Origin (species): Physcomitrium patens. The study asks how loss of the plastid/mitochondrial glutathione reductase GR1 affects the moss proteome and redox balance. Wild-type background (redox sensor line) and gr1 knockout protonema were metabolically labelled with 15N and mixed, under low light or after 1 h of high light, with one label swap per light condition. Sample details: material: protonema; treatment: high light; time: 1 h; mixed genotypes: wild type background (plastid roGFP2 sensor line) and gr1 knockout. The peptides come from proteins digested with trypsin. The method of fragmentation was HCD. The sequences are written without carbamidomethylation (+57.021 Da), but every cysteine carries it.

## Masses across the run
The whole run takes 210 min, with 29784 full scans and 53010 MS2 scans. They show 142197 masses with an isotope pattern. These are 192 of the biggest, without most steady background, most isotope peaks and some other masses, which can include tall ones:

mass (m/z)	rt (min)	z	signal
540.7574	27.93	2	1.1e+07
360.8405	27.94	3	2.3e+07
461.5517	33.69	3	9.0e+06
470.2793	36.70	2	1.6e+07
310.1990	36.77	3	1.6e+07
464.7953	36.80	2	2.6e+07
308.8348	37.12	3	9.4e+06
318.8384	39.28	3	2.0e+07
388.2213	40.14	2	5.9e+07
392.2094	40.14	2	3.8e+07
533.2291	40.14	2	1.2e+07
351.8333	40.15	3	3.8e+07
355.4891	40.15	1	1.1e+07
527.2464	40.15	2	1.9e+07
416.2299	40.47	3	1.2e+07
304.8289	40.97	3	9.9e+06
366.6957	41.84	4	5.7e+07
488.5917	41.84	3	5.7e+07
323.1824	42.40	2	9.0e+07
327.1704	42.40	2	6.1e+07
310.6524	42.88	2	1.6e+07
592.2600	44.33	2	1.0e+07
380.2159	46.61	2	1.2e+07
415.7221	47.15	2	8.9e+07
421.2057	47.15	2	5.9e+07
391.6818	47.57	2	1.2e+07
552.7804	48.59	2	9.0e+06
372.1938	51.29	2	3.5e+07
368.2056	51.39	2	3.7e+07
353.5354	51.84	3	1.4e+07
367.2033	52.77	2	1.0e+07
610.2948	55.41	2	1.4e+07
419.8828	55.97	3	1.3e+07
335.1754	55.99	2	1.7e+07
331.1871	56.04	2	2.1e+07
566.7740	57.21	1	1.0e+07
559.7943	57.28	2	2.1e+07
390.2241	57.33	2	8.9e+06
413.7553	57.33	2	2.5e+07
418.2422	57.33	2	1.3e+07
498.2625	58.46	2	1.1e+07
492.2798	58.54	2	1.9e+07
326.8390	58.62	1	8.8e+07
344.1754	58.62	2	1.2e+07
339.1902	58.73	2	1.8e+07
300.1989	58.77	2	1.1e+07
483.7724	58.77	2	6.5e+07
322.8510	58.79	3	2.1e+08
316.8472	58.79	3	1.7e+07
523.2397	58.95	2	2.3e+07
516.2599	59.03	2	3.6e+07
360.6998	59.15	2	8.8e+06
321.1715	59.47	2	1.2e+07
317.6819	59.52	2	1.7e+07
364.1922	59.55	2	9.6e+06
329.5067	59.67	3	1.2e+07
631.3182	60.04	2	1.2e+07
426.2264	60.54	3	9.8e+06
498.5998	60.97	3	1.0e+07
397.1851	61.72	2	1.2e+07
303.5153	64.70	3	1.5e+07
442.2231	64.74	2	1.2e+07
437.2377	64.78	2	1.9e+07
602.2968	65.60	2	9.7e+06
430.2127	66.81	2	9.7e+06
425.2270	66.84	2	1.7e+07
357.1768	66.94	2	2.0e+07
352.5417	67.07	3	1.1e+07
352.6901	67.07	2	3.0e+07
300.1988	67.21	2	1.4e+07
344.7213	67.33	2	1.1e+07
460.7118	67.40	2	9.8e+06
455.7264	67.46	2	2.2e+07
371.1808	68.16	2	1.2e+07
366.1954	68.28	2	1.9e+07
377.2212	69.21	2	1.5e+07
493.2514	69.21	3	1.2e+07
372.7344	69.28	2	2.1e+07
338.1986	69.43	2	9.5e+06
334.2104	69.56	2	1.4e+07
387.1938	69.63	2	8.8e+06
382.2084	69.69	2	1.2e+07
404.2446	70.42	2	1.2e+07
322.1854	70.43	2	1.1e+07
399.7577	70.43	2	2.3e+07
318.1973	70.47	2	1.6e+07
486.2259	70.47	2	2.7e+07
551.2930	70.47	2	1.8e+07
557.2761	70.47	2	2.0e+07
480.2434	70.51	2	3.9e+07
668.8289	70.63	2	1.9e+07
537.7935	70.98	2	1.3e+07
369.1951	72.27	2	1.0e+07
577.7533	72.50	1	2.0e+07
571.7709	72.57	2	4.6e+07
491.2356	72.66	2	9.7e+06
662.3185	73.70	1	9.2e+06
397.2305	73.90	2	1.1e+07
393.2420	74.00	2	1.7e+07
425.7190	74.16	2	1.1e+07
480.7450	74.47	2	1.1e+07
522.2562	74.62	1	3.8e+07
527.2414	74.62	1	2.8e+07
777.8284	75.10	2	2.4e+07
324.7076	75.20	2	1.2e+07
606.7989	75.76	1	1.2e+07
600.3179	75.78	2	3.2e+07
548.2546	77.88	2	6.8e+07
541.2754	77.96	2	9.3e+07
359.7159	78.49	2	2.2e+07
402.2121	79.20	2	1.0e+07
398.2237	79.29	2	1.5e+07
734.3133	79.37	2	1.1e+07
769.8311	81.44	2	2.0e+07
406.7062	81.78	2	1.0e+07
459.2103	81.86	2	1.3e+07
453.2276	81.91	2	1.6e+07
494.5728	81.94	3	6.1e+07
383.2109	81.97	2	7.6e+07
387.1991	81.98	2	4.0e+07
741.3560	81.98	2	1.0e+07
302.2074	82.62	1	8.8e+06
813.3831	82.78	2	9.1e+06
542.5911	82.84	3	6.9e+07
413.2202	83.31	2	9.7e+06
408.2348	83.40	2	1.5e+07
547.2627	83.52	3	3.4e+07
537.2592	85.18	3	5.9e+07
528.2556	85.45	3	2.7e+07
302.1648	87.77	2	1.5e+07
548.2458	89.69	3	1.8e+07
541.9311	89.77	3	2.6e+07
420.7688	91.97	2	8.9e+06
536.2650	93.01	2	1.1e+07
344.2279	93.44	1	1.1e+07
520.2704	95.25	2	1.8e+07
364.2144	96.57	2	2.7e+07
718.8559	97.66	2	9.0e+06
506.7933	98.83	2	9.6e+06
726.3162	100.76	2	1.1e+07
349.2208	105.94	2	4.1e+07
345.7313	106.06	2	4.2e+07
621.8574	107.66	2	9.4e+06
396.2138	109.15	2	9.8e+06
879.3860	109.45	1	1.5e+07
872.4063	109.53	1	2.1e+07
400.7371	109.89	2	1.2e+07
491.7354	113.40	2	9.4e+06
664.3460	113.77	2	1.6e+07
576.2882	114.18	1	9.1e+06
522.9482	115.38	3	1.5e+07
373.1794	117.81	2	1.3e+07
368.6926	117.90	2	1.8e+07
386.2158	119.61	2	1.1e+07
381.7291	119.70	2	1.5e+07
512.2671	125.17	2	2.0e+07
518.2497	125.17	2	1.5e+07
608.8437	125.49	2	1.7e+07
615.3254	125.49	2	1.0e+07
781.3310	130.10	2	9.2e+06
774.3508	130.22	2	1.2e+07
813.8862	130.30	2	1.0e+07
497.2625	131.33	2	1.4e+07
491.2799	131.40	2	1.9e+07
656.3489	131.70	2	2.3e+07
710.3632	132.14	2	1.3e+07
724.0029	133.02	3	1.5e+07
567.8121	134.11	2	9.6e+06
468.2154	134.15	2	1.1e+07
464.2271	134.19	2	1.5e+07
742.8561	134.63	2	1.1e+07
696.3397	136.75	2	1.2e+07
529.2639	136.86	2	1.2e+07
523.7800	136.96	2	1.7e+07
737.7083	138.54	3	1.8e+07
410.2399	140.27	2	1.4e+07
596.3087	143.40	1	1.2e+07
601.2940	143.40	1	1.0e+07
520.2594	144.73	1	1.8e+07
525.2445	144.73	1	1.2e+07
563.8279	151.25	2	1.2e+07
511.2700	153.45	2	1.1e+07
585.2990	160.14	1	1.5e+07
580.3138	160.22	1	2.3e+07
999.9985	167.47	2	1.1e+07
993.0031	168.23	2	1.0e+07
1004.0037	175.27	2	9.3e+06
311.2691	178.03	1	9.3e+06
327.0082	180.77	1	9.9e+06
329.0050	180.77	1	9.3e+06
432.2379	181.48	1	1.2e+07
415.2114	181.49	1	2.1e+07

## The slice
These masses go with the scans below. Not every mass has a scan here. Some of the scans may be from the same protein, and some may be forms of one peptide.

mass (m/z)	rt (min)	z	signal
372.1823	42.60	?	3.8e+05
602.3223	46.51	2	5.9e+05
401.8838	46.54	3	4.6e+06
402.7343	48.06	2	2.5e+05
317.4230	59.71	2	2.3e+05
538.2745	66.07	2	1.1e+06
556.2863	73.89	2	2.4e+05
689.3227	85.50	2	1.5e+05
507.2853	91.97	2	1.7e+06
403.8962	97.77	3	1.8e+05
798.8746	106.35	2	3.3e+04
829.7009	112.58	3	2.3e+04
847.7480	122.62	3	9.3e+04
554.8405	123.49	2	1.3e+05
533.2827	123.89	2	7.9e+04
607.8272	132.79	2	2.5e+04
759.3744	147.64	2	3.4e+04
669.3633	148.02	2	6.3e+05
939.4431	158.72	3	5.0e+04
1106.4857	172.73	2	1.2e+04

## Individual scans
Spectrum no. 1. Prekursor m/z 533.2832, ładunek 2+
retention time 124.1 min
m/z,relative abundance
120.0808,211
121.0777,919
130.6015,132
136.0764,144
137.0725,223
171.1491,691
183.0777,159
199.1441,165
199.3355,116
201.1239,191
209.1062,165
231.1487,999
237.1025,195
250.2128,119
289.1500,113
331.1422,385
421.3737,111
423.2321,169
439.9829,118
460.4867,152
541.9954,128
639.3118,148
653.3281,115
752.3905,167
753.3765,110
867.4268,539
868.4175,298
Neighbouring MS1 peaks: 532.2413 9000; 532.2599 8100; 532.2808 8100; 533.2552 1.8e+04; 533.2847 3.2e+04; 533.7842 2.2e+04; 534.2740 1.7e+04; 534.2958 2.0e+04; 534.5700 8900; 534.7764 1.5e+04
Labelled peaks:
120.0808 imm F
171.1491 a2
199.1441 b2
423.2321 y3
639.3118 y5
752.3905 y6
867.4268 y7
Sequence: VVDITDTFR
Match confidence: 99%
From: a variant or close relative of TCTP domain-containing protein (LOC112295590, A9RWX8)

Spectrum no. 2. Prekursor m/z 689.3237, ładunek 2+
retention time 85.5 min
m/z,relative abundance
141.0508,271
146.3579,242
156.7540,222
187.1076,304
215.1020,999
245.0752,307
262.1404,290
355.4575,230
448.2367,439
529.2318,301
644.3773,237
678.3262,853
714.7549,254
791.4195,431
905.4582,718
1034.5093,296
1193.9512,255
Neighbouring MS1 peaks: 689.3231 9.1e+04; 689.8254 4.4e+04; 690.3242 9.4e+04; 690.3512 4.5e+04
Labelled peaks:
187.1076 a2
215.1020 b2
245.0752 int. DE
262.1404 y2
448.2367 y4
678.3262 y6
791.4195 y7
905.4582 y8
1034.5093 y9
Sequence: VDEENITESVDK
Match confidence: 99%
From: NADP-dependent oxidoreductase domain-containing protein (LOC112289322, A0A2K1JQA4)

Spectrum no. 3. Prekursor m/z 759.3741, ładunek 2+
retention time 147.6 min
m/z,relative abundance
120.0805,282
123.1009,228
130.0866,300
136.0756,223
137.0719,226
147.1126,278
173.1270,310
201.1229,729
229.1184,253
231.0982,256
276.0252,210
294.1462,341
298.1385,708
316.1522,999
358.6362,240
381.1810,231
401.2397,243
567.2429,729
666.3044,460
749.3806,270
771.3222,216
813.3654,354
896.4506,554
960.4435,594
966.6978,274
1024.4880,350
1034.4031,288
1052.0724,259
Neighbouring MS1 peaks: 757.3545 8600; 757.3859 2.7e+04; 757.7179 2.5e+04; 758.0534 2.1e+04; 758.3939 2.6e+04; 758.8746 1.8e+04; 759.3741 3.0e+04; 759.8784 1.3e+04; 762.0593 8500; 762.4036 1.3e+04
Labelled peaks:
120.0805 imm F
130.0866 y1-NH3
147.1126 y1
173.1270 a2
201.1229 b2
229.1184 int. DL
294.1462 y2
298.1385 b3-H2O
316.1522 b3
381.1810 y3
567.2429 y5
666.3044 y6
749.3806 y7-CH4SO
813.3654 y7
896.4506 y8-CH4SO
960.4435 y8
Sequence: LSDLQFFVGESM[+15.9949]K as its M+1 isotope
Match confidence: 99%
From: TCTP domain-containing protein (LOC112295590, A9RWX8)

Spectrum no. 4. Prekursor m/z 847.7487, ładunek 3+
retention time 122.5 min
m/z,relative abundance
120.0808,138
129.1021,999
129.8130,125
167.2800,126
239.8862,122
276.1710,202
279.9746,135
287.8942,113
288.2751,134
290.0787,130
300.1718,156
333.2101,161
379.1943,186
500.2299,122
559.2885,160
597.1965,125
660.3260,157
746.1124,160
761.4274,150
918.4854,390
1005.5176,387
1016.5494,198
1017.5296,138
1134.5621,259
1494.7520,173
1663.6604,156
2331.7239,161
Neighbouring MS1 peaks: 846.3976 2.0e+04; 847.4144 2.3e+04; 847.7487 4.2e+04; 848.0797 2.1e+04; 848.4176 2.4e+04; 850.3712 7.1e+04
Labelled peaks:
120.0808 imm F
129.1021 y1-H2O
276.1710 b2
333.2101 y3
379.1943 b7-H2O^2
500.2299 int. PTEAT
559.2885 b10^2
918.4854 y9
1005.5176 y10
1016.5494 b9
1134.5621 y11
Sequence: FKPTEATLQTCEESGTDLAQSVK as its M+1 isotope
Match confidence: 90%
From: Flavodoxin-like domain-containing protein (LOC112291487, A9RYP3)

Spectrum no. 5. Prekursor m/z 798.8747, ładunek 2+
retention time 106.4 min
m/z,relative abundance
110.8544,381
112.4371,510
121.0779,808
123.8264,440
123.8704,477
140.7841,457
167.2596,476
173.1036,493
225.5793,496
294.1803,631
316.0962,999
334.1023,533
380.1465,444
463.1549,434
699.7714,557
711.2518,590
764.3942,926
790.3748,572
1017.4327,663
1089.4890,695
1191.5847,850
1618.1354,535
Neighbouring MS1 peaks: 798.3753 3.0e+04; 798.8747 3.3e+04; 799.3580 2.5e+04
Labelled peaks:
294.1803 y2
316.0962 b3-H2O
334.1023 b3
764.3942 y7
1191.5847 y11
Sequence: EGM[+15.9949]AGQELGDQAVFK as its M+1 isotope
Match confidence: 85%
From: Divinyl chlorophyllide a 8-vinyl-reductase, chloroplastic (LOC112284586, A9SY59)

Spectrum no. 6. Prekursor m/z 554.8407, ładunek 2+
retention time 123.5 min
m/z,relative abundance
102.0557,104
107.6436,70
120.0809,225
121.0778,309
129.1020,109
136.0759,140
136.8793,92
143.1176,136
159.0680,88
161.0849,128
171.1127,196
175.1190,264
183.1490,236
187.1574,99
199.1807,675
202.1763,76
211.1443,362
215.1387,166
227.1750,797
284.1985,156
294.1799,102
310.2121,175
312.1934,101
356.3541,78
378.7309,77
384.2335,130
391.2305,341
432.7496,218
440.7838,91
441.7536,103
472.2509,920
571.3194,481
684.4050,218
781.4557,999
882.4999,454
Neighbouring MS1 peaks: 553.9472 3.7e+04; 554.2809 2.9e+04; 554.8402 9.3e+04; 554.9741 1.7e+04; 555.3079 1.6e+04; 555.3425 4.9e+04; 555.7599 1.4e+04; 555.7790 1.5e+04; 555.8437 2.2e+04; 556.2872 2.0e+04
Labelled peaks:
102.0557 imm E
175.1190 y1
183.1490 int. PL-CO
199.1807 a2
211.1443 int. PL
215.1387 int. LT
227.1750 b2
294.1799 int. LTP-H2O
310.2121 b3-H2O
312.1934 int. LTP
391.2305 y7^2
432.7496 y8-H2O^2
441.7536 y8^2
472.2509 y4
571.3194 y5
684.4050 y6
781.4557 y7
882.4999 y8
Sequence: ILTPLVPAER
Match confidence: 99%
From: a variant or close relative of TCTP domain-containing protein (LOC112295590, A9RWX8)

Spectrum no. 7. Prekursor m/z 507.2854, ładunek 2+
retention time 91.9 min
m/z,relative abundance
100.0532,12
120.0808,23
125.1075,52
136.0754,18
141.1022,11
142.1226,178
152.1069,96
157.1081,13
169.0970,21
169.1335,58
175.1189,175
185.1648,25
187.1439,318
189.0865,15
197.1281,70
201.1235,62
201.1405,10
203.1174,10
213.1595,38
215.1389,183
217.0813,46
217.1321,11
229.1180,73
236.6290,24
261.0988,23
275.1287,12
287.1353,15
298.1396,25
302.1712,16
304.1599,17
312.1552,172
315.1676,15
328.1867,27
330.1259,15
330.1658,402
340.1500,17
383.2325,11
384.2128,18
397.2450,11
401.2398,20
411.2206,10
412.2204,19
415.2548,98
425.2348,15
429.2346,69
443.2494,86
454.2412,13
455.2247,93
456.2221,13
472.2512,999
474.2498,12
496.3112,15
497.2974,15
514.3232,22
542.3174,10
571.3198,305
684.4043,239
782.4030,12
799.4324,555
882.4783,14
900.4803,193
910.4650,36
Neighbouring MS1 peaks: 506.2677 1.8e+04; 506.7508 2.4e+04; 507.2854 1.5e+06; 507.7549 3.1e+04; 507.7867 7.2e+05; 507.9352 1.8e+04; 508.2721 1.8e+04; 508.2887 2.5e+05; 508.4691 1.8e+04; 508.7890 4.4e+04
Labelled peaks:
141.1022 int. PA-CO
157.1081 y1-H2O
169.0970 int. PA
175.1189 y1
185.1648 int. LV-CO
187.1439 a2
189.0865 int. TD-CO
197.1281 b2-H2O
201.1235 int. DL-CO
213.1595 int. LV
215.1389 b2
217.0813 int. TD
229.1180 int. DL
236.6290 y4^2
287.1353 y2-NH3
298.1396 int. PAE
302.1712 a3
304.1599 y2
312.1552 b3-H2O
328.1867 int. DLV
330.1658 b3
415.2548 a4
425.2348 b4-H2O
429.2346 int. TDLV
443.2494 b4
454.2412 y4-H2O
455.2247 y4-NH3
472.2512 y4
514.3232 a5
542.3174 b5
571.3198 y5
684.4043 y6
782.4030 y7-NH3
799.4324 y7
900.4803 y8
Sequence: LTDLVPAER
Match confidence: 99%
From: TCTP domain-containing protein (LOC112295590, A9RWX8)

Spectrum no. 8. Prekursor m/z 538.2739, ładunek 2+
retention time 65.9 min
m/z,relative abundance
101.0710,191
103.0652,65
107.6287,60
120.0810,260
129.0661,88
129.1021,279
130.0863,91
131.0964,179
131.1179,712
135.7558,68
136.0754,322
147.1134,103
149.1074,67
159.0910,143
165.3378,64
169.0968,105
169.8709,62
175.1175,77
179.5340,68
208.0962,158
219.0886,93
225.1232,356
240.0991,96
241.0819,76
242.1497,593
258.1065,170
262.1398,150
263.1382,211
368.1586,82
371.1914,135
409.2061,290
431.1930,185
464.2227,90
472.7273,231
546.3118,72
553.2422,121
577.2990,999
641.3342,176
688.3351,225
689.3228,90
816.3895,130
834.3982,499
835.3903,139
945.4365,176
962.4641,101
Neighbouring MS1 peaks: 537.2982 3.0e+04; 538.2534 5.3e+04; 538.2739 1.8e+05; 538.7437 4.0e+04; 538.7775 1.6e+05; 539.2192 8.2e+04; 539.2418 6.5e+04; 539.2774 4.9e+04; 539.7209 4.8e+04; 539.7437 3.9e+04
Labelled peaks:
101.0710 imm Q
120.0810 imm F
129.1021 y1-H2O
130.0863 y1-NH3
147.1134 y1
169.0968 int. PA
225.1232 b2-NH3
240.0991 int. QE-H2O
242.1497 b2
258.1065 int. QE
262.1398 y2
371.1914 b3
409.2061 y3
431.1930 int. PAFD
472.7273 y8-H2O^2
577.2990 y5
688.3351 y6-NH3
816.3895 y7-H2O
834.3982 y7
945.4365 y8-NH3
962.4641 y8
Sequence: LQEQPAFDK
Match confidence: 99%
From: TCTP domain-containing protein (LOC112295590, A9RWX8)

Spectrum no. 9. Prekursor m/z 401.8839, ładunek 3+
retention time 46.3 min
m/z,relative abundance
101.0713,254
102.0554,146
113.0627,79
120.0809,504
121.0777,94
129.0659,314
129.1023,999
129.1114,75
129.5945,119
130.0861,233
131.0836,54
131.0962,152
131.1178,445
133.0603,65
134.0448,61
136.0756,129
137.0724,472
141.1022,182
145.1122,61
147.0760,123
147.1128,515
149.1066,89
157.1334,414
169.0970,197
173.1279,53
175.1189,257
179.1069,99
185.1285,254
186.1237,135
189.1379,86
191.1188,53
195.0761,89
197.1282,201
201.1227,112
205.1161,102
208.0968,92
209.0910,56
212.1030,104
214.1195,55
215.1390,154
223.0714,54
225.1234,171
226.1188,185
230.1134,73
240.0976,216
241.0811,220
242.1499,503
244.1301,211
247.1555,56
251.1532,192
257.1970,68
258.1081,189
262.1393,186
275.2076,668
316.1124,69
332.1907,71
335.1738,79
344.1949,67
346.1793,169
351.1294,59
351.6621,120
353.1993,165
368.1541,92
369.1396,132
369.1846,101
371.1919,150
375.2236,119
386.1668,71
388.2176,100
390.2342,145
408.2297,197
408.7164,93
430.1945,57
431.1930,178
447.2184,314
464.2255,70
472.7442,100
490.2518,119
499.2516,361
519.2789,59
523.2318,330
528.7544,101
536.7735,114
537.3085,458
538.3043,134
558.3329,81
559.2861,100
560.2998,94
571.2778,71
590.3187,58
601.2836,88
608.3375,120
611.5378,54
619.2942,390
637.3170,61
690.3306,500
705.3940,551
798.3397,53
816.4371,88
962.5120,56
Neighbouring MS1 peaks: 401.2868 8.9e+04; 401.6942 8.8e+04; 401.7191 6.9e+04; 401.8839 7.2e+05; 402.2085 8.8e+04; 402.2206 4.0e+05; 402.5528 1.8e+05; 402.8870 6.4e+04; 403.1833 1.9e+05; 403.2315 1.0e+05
Compared with scan 8, this peptide measures about 128.10 Da heavier. Shared peaks include that scan's b2, b3 and y1. Shifted by that mass: scan 8's y2 to 390.2342 (y3 here), y3 to 537.3085 (y4 here), y5 to 705.3940 (y6 here).
Labelled peaks:
101.0713 imm Q
102.0554 imm E
120.0809 imm F
129.1023 y1-H2O
129.5945 y2-NH3^2
130.0861 y1-NH3
147.1128 y1
225.1234 b2-NH3
242.1499 b2
257.1970 y2-H2O
275.2076 y2
344.1949 y6-H2O^2
353.1993 y6^2
368.1541 int. QEQ-H2O
371.1919 b3
386.1668 int. QEQ
390.2342 y3
408.7164 y7-NH3^2
431.1930 int. PAFD
472.7442 y8-H2O^2
499.2516 b4
536.7735 y9-H2O^2
537.3085 y4
559.2861 int. PAFDK
608.3375 y5
705.3940 y6
Sequence: LQEQPAFDKK
Match confidence: 99%
From: TCTP domain-containing protein (LOC112295590, A9RWX8)

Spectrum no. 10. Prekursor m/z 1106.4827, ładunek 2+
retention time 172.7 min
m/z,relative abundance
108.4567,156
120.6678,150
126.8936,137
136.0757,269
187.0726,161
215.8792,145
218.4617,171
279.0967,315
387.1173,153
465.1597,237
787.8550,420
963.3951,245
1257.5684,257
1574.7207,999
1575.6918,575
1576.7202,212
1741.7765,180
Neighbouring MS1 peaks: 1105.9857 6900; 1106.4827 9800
Labelled peaks:
136.0757 imm Y
187.0726 int. DA
279.0967 b2
465.1597 b4
787.8550 y14^2
1257.5684 y11
Sequence: YDADATPGYGSDTLEAFFDR as its M+1 isotope
Match confidence: 60%
From: Divinyl chlorophyllide a 8-vinyl-reductase, chloroplastic (LOC112284586, A9SY59), if the peptide is right

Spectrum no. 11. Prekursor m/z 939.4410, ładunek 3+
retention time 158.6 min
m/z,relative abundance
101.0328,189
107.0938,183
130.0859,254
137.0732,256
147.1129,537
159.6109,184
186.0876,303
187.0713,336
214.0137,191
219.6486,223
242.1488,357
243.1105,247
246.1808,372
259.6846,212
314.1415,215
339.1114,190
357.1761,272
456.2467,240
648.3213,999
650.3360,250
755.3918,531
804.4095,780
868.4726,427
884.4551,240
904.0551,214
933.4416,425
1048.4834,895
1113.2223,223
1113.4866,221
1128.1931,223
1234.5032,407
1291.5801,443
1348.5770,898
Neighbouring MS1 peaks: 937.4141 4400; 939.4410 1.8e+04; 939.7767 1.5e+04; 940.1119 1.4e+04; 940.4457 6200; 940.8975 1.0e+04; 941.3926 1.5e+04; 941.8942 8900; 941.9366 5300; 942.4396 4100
Labelled peaks:
130.0859 y1-NH3
147.1129 y1
186.0876 int. AN
187.0713 int. DA
242.1488 b3
243.1105 int. GAN
246.1808 y2
357.1761 b4
456.2467 b5
648.3213 y6
755.3918 b8
804.4095 y8
868.4726 b9
933.4416 y9
1048.4834 y10
1291.5801 y13
1348.5770 y14
Sequence: GALDVDALIGANASAEGGGEDEGVSDEAVK
Match confidence: 90%
From: TCTP domain-containing protein (LOC112295590, A9RWX8)

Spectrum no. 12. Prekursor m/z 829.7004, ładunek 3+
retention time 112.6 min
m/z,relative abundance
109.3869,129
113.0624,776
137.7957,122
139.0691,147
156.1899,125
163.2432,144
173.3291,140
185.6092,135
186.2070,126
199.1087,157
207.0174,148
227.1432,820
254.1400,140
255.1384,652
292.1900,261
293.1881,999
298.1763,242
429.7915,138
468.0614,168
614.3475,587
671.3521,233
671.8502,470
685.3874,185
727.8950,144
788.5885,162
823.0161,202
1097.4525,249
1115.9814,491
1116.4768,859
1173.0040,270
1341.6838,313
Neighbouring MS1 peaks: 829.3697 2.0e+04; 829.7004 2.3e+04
Labelled peaks: none made
Sequence: not identified

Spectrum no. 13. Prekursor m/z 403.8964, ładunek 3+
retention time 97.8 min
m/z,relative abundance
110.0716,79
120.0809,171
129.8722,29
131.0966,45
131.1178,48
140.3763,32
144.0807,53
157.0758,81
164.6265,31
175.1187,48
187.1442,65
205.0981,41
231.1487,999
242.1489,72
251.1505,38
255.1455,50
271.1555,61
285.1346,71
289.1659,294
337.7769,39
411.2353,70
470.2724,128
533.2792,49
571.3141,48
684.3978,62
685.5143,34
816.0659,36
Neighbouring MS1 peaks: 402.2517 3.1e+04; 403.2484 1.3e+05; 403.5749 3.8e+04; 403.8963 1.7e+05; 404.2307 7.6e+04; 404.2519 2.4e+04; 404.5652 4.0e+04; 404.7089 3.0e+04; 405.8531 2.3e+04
Labelled peaks:
110.0716 imm H
120.0809 imm F
175.1187 y1
242.1489 b2
255.1455 y2-NH3
411.2353 y7^2
470.2724 y4
571.3141 y5
684.3978 y6
Sequence: LQFHLTPTPR
Match confidence: 99%
From: Flavodoxin-like domain-containing protein (LOC112291487, A9RYP3)

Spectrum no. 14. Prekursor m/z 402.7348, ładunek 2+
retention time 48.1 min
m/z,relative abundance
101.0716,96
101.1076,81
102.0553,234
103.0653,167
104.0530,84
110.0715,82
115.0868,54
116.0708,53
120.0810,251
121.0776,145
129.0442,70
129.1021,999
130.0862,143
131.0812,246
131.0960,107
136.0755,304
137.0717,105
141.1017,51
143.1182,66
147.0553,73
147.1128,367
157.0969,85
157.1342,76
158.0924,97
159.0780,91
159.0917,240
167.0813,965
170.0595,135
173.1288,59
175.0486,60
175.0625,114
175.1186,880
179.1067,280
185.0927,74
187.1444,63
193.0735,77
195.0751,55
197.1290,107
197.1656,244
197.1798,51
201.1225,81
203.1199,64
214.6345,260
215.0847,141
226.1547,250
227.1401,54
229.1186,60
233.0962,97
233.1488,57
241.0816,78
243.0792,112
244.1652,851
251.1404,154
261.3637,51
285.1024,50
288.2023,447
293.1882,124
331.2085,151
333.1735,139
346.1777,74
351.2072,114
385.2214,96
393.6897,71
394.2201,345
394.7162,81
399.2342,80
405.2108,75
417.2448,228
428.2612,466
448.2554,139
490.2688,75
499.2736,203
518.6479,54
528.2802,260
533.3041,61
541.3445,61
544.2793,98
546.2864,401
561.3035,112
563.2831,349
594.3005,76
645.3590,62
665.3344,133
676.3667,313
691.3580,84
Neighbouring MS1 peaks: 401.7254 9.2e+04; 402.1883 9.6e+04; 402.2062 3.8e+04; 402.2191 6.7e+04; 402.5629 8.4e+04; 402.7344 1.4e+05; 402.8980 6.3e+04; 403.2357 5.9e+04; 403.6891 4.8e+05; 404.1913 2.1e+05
Labelled peaks:
101.1076 a1
120.0810 imm F
129.1021 y1-H2O
130.0862 y1-NH3
147.1128 y1
226.1547 y2-H2O
227.1401 y2-NH3
244.1652 y2
394.2201 prec-NH3^2
448.2554 y4
533.3041 a5
544.2793 b5-NH3
561.3035 b5
563.2831 y5
676.3667 y6
Sequence: KIDGFPK
Match confidence: 98%
From: 3-oxo-5-alpha-steroid 4-dehydrogenase C-terminal domain-containing protein (LOC112283904, A9S7D3)

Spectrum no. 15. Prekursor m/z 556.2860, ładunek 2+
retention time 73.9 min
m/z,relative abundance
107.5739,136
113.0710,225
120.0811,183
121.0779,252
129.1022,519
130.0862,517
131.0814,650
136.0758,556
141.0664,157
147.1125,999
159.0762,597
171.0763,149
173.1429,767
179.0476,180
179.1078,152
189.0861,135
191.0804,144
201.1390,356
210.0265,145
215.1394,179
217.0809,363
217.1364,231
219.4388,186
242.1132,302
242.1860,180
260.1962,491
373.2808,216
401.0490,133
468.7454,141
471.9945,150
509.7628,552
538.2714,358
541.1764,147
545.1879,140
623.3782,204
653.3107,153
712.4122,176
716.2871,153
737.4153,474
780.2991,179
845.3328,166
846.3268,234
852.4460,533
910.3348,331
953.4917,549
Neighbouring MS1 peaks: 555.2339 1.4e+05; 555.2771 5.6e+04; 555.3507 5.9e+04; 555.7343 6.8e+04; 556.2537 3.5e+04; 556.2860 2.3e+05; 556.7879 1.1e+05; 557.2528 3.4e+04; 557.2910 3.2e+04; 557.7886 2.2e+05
Labelled peaks:
129.1022 y1-H2O
130.0862 y1-NH3
131.0814 a2
136.0758 imm Y
141.0664 b2-H2O
147.1125 y1
159.0762 b2
189.0861 int. TD-CO
217.0809 int. TD
242.1132 b3-H2O
242.1860 y2-H2O
260.1962 y2
373.2808 y3
623.3782 y5
737.4153 y6
852.4460 y7
953.4917 y8
Sequence: GTTDNSYIIK
Match confidence: 99%
From: Flavodoxin-like domain-containing protein (LOC112291487, A9RYP3)

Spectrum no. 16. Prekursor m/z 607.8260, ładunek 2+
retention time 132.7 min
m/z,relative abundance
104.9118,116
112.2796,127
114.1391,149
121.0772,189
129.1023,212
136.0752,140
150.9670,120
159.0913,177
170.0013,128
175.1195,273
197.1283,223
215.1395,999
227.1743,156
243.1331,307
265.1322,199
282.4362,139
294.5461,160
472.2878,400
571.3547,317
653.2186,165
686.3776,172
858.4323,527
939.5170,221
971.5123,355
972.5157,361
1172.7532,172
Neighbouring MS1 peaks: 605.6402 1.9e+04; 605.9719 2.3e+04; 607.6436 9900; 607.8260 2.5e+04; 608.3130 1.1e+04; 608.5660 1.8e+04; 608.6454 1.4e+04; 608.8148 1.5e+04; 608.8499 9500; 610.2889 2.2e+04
Labelled peaks:
175.1195 y1
197.1283 int. VP
215.1395 a2
227.1743 int. IL
243.1331 b2
472.2878 y4
571.3547 y5
686.3776 y6
858.4323 y8
971.5123 y9
972.5157 y9+i
Sequence: EILGDDVPSLR as its M+1 isotope
Match confidence: 99%
From: Arf-GAP domain-containing protein (LOC112278730, A0A7I4D7G1)

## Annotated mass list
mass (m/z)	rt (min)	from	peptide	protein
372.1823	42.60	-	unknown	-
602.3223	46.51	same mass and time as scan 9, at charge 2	LQEQPAFDKK	TCTP domain-containing protein (A9RWX8)
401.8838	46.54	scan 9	LQEQPAFDKK	TCTP domain-containing protein (A9RWX8)
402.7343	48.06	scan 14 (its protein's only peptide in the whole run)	KIDGFPK	3-oxo-5-alpha-steroid 4-dehydrogenase C-terminal domain-containing protein (A9S7D3) (rests on one peptide)
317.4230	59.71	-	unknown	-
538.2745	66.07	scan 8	LQEQPAFDK	TCTP domain-containing protein (A9RWX8)
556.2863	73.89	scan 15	GTTDNSYIIK	Flavodoxin-like domain-containing protein (A9RYP3)
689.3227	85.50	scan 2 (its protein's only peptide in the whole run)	VDEENITESVDK	NADP-dependent oxidoreductase domain-containing protein (A0A2K1JQA4) (rests on one peptide)
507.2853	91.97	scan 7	LTDLVPAER	TCTP domain-containing protein (A9RWX8)
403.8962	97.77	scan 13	LQFHLTPTPR	Flavodoxin-like domain-containing protein (A9RYP3)
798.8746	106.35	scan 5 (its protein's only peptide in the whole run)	EGM[+15.9949]AGQELGDQAVFK as its M+1 isotope	Divinyl chlorophyllide a 8-vinyl-reductase, chloroplastic (A9SY59) (rests on one peptide)
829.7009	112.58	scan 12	unknown	-
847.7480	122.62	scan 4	FKPTEATLQTCEESGTDLAQSVK as its M+1 isotope	Flavodoxin-like domain-containing protein (A9RYP3)
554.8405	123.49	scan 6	ILTPLVPAER	a variant or close relative of TCTP domain-containing protein (A9RWX8)
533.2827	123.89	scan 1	VVDITDTFR	a variant or close relative of TCTP domain-containing protein (A9RWX8)
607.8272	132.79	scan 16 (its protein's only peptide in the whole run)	EILGDDVPSLR as its M+1 isotope	Arf-GAP domain-containing protein (A0A7I4D7G1) (rests on one peptide)
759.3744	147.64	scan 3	LSDLQFFVGESM[+15.9949]K as its M+1 isotope	TCTP domain-containing protein (A9RWX8)
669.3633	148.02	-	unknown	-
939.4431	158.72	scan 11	GALDVDALIGANASAEGGGEDEGVSDEAVK	TCTP domain-containing protein (A9RWX8)
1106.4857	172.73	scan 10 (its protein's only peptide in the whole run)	YDADATPGYGSDTLEAFFDR as its M+1 isotope (uncertain)	Divinyl chlorophyllide a 8-vinyl-reductase, chloroplastic (A9SY59), if the peptide is right (rests on one peptide)

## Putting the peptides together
- Scans 1, 3, 6, 7, 8, 9 and 11: 7 peptides of TCTP domain-containing protein (LOC112295590, A9RWX8) or of its close relatives.
- Scans 4, 13 and 15: 3 peptides of Flavodoxin-like domain-containing protein (LOC112291487, A9RYP3). These scans cover residues 122-131, 237-246 and 527-549 of its 723 residues.